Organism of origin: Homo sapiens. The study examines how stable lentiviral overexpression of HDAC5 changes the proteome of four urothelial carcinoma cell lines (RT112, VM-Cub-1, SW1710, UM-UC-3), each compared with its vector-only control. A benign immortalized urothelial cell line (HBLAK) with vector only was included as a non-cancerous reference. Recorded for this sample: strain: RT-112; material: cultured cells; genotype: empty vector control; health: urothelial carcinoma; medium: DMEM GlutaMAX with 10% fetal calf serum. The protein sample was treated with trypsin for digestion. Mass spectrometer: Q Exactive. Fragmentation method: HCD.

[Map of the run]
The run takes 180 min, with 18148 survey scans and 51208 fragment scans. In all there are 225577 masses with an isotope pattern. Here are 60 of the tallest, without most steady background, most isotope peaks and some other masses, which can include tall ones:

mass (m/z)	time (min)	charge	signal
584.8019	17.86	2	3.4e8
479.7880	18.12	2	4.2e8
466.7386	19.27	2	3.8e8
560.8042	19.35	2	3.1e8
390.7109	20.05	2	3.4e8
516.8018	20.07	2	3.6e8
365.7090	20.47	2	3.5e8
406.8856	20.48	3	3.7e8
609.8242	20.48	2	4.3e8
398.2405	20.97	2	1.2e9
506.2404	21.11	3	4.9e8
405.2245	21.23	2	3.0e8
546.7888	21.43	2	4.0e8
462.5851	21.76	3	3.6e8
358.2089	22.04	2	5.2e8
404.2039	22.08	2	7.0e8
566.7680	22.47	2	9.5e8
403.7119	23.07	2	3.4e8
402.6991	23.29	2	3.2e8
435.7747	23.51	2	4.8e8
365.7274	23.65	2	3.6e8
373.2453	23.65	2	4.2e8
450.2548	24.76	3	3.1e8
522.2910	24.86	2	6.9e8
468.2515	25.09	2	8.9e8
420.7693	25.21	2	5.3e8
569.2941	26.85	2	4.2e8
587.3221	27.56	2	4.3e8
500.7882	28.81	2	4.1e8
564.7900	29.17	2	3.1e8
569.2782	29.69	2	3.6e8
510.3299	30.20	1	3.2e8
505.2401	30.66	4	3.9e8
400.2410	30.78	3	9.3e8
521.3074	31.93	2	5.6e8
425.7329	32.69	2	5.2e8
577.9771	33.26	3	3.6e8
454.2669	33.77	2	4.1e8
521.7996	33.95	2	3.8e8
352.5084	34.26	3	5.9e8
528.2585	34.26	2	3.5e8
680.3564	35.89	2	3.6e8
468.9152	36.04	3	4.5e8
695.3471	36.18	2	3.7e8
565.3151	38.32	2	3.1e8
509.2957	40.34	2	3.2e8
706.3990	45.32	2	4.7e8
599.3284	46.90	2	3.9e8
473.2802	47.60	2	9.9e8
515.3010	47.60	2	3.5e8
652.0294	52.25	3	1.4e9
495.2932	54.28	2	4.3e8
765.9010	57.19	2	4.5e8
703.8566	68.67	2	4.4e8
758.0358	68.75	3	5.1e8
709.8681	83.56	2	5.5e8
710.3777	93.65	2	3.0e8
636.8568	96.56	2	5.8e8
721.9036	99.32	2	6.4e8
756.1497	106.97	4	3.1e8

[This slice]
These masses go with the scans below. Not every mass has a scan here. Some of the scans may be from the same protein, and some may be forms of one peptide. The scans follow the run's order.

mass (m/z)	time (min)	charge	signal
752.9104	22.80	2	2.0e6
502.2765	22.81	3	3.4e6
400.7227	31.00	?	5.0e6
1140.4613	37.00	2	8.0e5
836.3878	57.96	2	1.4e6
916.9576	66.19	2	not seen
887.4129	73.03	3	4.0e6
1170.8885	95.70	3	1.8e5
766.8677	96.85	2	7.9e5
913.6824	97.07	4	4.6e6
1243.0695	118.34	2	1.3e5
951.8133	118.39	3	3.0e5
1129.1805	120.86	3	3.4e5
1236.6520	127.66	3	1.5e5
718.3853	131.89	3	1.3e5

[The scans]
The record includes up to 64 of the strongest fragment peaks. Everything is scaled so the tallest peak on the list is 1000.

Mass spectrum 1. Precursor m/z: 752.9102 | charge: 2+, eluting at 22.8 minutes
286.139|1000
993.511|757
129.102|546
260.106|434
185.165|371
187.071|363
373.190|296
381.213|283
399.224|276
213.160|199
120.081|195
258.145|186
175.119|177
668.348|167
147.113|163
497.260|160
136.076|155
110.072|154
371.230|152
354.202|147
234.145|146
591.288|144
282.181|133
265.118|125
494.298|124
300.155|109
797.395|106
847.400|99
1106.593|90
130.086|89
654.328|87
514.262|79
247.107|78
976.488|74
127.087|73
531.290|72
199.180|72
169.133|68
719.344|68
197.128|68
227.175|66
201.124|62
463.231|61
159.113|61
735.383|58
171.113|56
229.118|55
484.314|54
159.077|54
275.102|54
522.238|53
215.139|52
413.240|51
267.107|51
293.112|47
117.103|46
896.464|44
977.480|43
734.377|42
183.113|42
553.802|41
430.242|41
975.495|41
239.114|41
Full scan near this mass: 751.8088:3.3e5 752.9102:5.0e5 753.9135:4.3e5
Matched peaks:
ion	m/z
y1 +K	147.11
y4 +QQQ	531.29
y5 +H	668.35
y6 +E	797.40
y7 +V	896.46
y8 +P	993.51
y8++	497.26
y9 +L	1106.59
y9++	553.80
b2 +GE	187.07
b3 +V	286.14
b4 +L	399.22
y1-H2O	129.10
y1-NH3	130.09
y4-NH3	514.26
y8-H2O	975.50
y8-NH3	976.49
b4-H2O	381.21
b5-H2O	494.30
a2	159.08
a3	258.15
a4	371.23
int(PV-CO)	169.13
int(VL-CO)	185.17
int(PV)	197.13
int(LL-CO)	199.18
int(EV-CO)	201.12
int(VL)	213.16
int(LL)	227.18
int(EV)	229.12
int(EH-CO)	239.11
int(EH)	267.11
int(PVEH)	463.23
int(PVEHQ)	591.29
int(PVEHQQ)	719.34
immonium H	110.07
Match: GEVLLPVEHQQQK (prob. 0.99)
From: Involucrin (IVL, P07476)

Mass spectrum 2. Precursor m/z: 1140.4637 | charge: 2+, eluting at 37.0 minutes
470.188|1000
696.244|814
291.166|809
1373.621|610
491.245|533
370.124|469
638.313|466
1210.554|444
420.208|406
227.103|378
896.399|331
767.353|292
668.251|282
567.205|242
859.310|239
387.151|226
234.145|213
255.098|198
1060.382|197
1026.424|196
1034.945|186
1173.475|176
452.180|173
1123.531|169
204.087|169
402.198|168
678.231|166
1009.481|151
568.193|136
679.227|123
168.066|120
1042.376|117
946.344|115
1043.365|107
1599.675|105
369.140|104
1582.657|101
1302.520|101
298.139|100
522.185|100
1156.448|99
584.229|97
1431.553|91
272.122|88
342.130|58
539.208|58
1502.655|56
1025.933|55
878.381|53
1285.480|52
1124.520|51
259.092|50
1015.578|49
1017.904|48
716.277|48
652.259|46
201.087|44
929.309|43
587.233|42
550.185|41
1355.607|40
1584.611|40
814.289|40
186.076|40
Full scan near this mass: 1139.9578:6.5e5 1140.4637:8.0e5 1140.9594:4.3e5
Matched peaks:
ion	m/z
y4	491.25
y5 +F	638.31
b13	1584.61
Match: C(cam)YRYTAYGTAC(cam)C(cam)GGFC(cam)GVR picked at isotope +1 (prob. 0.60)
From: Protocadherin alpha-C2 (PCDHAC2, Q9Y5I4), if the peptide is right

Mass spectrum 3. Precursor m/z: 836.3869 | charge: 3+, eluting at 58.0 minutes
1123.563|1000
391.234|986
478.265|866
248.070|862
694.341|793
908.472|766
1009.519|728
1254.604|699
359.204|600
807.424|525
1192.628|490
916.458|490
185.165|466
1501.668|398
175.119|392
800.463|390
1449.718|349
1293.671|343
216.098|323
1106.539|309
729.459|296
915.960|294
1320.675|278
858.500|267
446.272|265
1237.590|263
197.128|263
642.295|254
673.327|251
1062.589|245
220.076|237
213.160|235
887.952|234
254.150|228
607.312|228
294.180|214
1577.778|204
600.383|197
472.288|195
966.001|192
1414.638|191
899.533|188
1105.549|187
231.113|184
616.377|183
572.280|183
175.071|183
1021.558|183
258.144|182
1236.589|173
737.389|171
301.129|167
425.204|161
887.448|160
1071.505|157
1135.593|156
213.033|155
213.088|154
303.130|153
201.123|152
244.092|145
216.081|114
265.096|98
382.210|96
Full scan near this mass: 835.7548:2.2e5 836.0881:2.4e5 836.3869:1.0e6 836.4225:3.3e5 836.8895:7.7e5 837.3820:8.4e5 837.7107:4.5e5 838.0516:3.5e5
Matched peaks: none
Match: no peptide assigned

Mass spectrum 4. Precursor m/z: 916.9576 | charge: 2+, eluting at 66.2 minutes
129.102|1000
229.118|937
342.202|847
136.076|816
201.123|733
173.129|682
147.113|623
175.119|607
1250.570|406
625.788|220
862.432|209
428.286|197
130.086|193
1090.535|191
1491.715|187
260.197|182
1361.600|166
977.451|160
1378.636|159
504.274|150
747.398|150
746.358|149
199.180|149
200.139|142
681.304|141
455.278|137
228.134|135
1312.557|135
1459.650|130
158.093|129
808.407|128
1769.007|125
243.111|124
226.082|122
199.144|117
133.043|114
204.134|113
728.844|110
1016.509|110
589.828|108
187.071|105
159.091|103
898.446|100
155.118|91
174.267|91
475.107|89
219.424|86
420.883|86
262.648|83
Matched peaks:
ion	m/z
y1 +R	175.12
y4 +ESI	504.27
y6 +KD	747.40
y7 +D	862.43
y8 +D	977.45
y9 +L	1090.54
y10 +C(cam)	1250.57
y10++	625.79
y11 +Q	1378.64
y12 +L	1491.72
y12++	746.36
b2 +DL	229.12
b3 +I	342.20
y1-NH3	158.09
y11-NH3	1361.60
y11-NH3++	681.30
a2	201.12
immonium C(cam)	133.04
Match: DLILQC(cam)LDDKDESIR (prob. 0.99)
From: AP-3 complex subunit delta-1 (AP3D1, O14617)

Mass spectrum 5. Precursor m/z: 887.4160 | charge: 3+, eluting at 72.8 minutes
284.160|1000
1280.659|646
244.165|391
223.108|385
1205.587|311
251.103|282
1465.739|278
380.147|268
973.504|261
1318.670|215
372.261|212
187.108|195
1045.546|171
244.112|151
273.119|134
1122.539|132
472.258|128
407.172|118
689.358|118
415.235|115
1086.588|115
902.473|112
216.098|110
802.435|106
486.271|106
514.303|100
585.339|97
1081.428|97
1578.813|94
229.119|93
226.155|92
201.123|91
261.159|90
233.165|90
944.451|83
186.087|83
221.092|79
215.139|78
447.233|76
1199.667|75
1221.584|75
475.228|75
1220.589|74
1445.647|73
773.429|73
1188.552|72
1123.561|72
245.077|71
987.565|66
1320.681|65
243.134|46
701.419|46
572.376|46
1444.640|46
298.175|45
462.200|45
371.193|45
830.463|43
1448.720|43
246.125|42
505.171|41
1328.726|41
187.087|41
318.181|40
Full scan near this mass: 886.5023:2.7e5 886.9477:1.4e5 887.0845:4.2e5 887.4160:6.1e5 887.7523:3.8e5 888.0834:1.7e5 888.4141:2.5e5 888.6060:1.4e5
Matched peaks:
ion	m/z
y2 +PK	244.17
y3 +K	372.26
y5 +SI	572.38
y6 +E	701.42
y7 +E	830.46
y9 +SQ	1045.55
y10 +C(cam)	1205.59
y11 +I	1318.67
y12 +F	1465.74
y13 +I	1578.81
b2 +YG	221.09
b3 +W	407.17
b10	1081.43
y2-H2O	226.16
y10-NH3	1188.55
y12-NH3	1448.72
int(SGQ)	273.12
int(C(cam)SQE)	505.17
Match: YGWSADESGQIFIC(cam)SQEESIKPK picked at isotope +1 (prob. 0.90)
From: Eukaryotic translation initiation factor 3 subunit K (EIF3K, Q9UBQ5)

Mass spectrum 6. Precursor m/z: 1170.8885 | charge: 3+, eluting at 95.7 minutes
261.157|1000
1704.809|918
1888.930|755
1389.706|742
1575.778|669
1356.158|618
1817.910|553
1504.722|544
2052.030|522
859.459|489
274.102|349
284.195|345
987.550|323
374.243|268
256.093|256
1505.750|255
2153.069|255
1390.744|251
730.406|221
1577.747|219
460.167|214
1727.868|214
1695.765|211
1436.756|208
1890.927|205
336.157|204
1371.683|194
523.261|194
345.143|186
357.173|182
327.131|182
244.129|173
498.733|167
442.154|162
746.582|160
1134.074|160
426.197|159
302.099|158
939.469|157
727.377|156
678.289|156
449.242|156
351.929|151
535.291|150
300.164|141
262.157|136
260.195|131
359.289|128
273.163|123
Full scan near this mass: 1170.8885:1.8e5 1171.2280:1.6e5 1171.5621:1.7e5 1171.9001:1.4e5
Matched peaks:
ion	m/z
y2 +NK	261.16
y3 +I	374.24
y6 +NLE	730.41
y7 +E	859.46
y8 +K	987.55
y12	1389.71
y13 +D	1504.72
y14 +A	1575.78
y15 +E	1704.81
y16 +I	1817.91
y17 +A	1888.93
y18 +Y	2052.03
y19 +T	2153.07
b3 +VLA	284.20
y2-NH3	244.13
y9-NH3++	535.29
int(ASD-H2O)	256.09
int(ASD)	274.10
int(DAD)	302.10
int(TYA)	336.16
int(ENL)	357.17
int(ITYA)	449.24
Match: VLASDADEGSNADITYAIEADSESVKENLEINK (prob. 0.90)
From: Protocadherin Fat 1 (FAT1, Q14517)

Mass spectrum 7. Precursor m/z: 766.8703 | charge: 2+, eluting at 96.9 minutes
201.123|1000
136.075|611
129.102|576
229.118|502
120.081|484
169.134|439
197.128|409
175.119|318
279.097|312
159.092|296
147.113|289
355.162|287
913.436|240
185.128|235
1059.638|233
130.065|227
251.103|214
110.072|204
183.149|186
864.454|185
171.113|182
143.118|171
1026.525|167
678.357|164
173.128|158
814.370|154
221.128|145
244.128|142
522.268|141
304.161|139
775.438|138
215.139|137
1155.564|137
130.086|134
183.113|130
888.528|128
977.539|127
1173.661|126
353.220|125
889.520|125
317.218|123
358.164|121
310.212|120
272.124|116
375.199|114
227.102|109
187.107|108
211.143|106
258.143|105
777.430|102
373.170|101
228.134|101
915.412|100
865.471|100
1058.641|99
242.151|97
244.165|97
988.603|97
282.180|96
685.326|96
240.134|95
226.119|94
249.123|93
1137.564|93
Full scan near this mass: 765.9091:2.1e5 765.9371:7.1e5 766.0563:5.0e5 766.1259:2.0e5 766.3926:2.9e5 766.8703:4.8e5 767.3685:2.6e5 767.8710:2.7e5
Matched peaks:
ion	m/z
y1 +R	175.12
y5	685.33
y6 +E	814.37
y7 +V	913.44
y8 +I	1026.53
y9 +E	1155.56
b2 +YD	279.10
y9-H2O	1137.56
a2	251.10
immonium F	120.08
immonium Y	136.08
Match: YDVEIVEEYFAR (prob. 0.99)
From: E3 ubiquitin-protein ligase UBR4 (UBR4, Q5T4S7)

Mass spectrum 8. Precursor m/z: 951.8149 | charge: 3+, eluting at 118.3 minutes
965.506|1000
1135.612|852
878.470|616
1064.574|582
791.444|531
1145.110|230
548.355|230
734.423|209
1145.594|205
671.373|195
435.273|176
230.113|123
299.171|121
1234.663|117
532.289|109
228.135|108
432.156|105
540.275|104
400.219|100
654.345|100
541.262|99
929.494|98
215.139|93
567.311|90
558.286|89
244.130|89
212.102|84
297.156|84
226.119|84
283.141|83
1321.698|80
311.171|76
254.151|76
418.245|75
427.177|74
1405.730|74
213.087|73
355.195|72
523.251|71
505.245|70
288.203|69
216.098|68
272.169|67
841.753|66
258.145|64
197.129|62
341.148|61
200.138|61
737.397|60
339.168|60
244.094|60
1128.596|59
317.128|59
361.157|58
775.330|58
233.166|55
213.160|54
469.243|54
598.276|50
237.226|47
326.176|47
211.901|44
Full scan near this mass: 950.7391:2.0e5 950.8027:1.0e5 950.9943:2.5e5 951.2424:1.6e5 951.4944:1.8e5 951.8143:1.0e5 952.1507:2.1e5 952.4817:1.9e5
Matched peaks:
ion	m/z
y2 +LR	288.20
y3 +F	435.27
y4 +L	548.36
y6 +GE	734.42
y7 +G	791.44
y8 +S	878.47
y9 +S	965.51
y10 +V	1064.57
y11 +A	1135.61
y12 +V	1234.66
y13 +S	1321.70
b3 +ANL	299.17
b4 +T	400.22
b6 +SA	558.29
b7 +I	671.37
y3-NH3	418.25
b5-H2O	469.24
b6-H2O	540.28
b6-NH3	541.26
b7-NH3	654.35
int(LT-H2O)	197.13
int(NL-CO)	200.14
int(LT)	215.14
int(NL)	228.14
int(GGE)	244.09
int(SVA)	258.15
int(C(cam)GV)	317.13
int(C(cam)GVD)	432.16
Match: ANLTSAIETLC(cam)GVDSSVAVSSGGELFLR (prob. 0.99)
From: Translation initiation factor eIF2B subunit alpha (EIF2B1, Q14232)

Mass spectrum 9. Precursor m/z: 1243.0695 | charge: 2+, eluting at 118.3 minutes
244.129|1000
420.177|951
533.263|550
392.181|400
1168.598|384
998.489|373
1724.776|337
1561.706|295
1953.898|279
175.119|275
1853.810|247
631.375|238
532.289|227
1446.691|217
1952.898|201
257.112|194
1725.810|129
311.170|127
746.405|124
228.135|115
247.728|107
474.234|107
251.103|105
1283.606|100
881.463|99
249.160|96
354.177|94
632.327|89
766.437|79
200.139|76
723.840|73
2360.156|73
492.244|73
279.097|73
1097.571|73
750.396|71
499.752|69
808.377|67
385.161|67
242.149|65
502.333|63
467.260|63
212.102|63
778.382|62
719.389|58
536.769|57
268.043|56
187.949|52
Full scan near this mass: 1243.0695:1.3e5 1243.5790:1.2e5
Matched peaks:
ion	m/z
y1 +R	175.12
y4 +LTI	502.33
y5 +E	631.38
y6 +D	746.41
y8 +HD	998.49
y9 +V	1097.57
y10 +A	1168.60
y11 +D	1283.61
y12 +Y	1446.69
y12++	723.84
y13 +D	1561.71
y14 +Y	1724.78
y15 +E	1853.81
y16 +V	1952.90
b2 +(ac)-VD	257.11
b3 +Y	420.18
b4 +I	533.26
b5 +V	632.33
a3	392.18
int(DY-CO)	251.10
int(DY)	279.10
y16 13C	1953.90
Match: (ac)-VDYIVEYDYDAVHDDELTIR (prob. 0.90)
From: CD2-associated protein (CD2AP, Q9Y5K6)

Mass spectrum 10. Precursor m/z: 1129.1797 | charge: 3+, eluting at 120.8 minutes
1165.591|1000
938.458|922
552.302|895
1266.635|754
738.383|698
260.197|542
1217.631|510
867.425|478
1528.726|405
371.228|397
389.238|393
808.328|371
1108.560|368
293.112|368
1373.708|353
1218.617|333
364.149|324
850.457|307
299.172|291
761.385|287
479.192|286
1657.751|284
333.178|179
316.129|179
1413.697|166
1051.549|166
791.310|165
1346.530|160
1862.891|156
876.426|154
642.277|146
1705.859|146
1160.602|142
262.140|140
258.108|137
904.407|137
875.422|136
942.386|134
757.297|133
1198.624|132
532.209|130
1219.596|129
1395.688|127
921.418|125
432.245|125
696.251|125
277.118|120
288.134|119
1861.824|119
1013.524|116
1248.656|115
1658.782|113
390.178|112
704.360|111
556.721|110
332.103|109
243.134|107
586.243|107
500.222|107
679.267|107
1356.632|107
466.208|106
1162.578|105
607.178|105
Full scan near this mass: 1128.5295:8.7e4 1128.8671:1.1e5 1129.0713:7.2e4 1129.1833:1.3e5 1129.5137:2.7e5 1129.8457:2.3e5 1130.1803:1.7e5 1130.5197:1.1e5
Matched peaks:
ion	m/z
y2 +LK	260.20
y3 +E	389.24
y4 +Y	552.30
y5 +W	738.38
y6 +E	867.43
y7 +A	938.46
y8 +I	1051.55
y9 +G	1108.56
y10 +G	1165.59
y11 +T	1266.64
y12 +F	1413.70
y13 +D	1528.73
y14 +E	1657.75
b7	808.33
b8 +L	921.42
y3-H2O	371.23
y12-H2O	1395.69
b7-NH3	791.31
int(EL)	243.13
int(FE)	277.12
int(EW-CO)	288.13
int(YE)	293.11
int(GGIA)	299.17
int(EW)	316.13
int(NGC(cam))	332.10
int(YEA)	364.15
int(EWY)	479.19
Match: INGC(cam)YEALSGGATTEGFEDFTGGIAEWYELK (prob. 0.99)
From: Calpain-2 catalytic subunit (CAPN2, P17655)

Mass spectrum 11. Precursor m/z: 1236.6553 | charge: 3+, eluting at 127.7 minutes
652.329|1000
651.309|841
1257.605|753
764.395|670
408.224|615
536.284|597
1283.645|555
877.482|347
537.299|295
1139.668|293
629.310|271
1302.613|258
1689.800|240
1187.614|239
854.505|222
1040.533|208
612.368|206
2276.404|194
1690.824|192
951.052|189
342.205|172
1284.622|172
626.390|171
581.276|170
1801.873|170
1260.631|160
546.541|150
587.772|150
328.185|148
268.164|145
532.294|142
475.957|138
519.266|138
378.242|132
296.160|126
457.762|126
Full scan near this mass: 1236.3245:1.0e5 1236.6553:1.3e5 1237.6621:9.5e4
Matched peaks:
ion	m/z
y4	408.22
y5 +Q	536.28
y6 +D	651.31
y7 +L	764.40
y8 +I	877.48
y9 +Y	1040.53
y10 +F	1187.61
y15	1801.87
y22++	1283.65
b6	612.37
b8 +LE	854.51
b11 +LAT	1139.67
y5-NH3	519.27
y11-H2O	1284.62
int(TPP)	296.16
int(DLV)	328.19
int(VLE)	342.21
int(PPLTQD)	652.33
Match: GKDLVVLELATPPLTQDLLQEEDFYILDQGGFK picked at isotope +3 (prob. 0.90)
From: Villin-like protein (VILL, O15195)

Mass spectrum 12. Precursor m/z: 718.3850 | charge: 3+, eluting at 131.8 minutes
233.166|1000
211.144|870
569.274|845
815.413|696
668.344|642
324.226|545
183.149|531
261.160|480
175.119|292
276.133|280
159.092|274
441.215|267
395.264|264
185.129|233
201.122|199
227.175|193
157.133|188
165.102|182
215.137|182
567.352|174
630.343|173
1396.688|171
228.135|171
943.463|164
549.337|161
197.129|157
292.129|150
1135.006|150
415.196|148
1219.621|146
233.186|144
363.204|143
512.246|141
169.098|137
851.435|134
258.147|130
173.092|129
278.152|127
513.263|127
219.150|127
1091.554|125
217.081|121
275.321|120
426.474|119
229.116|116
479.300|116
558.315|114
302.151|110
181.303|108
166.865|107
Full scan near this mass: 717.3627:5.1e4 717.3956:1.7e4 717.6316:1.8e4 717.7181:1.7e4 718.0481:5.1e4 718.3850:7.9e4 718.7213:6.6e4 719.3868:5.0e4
Matched peaks:
ion	m/z
y2 +MK	278.15
y3 +Y	441.22
y4 +A	512.25
y5 +G	569.27
y6 +V	668.34
y7 +F	815.41
y8 +Q	943.46
b2 +LF	261.16
a2	233.17
int(VGA)	228.14
int(GAY)	292.13
int(PLL)	324.23
int(PLLA)	395.26
int(PLLATA)	567.35
Match: LFPLLATAYAFQFVGAYMK picked at isotope +2 (prob. 0.90)
From: Peroxisomal acyl-coenzyme A oxidase 1 (ACOX1, Q15067)

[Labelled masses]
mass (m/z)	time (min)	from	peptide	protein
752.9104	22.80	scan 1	GEVLLPVEHQQQK	IVL
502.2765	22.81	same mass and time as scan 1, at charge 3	GEVLLPVEHQQQK	IVL
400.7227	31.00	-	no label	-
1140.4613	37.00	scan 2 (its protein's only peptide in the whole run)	C(cam)YRYTAYGTAC(cam)C(cam)GGFC(cam)GVR picked at isotope +1 (uncertain)	PCDHAC2, if the peptide is right (rests on one peptide)
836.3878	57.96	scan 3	no label	-
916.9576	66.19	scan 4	DLILQC(cam)LDDKDESIR	AP3D1
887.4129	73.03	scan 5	YGWSADESGQIFIC(cam)SQEESIKPK picked at isotope +1	EIF3K
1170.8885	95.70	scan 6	VLASDADEGSNADITYAIEADSESVKENLEINK	FAT1
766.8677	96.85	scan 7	YDVEIVEEYFAR	UBR4
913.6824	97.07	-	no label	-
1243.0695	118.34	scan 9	(ac)-VDYIVEYDYDAVHDDELTIR	CD2AP
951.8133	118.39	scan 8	ANLTSAIETLC(cam)GVDSSVAVSSGGELFLR	EIF2B1
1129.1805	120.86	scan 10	INGC(cam)YEALSGGATTEGFEDFTGGIAEWYELK	CAPN2
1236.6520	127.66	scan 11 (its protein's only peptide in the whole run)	GKDLVVLELATPPLTQDLLQEEDFYILDQGGFK picked at isotope +3	VILL (rests on one peptide)
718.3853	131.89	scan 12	LFPLLATAYAFQFVGAYMK picked at isotope +2	ACOX1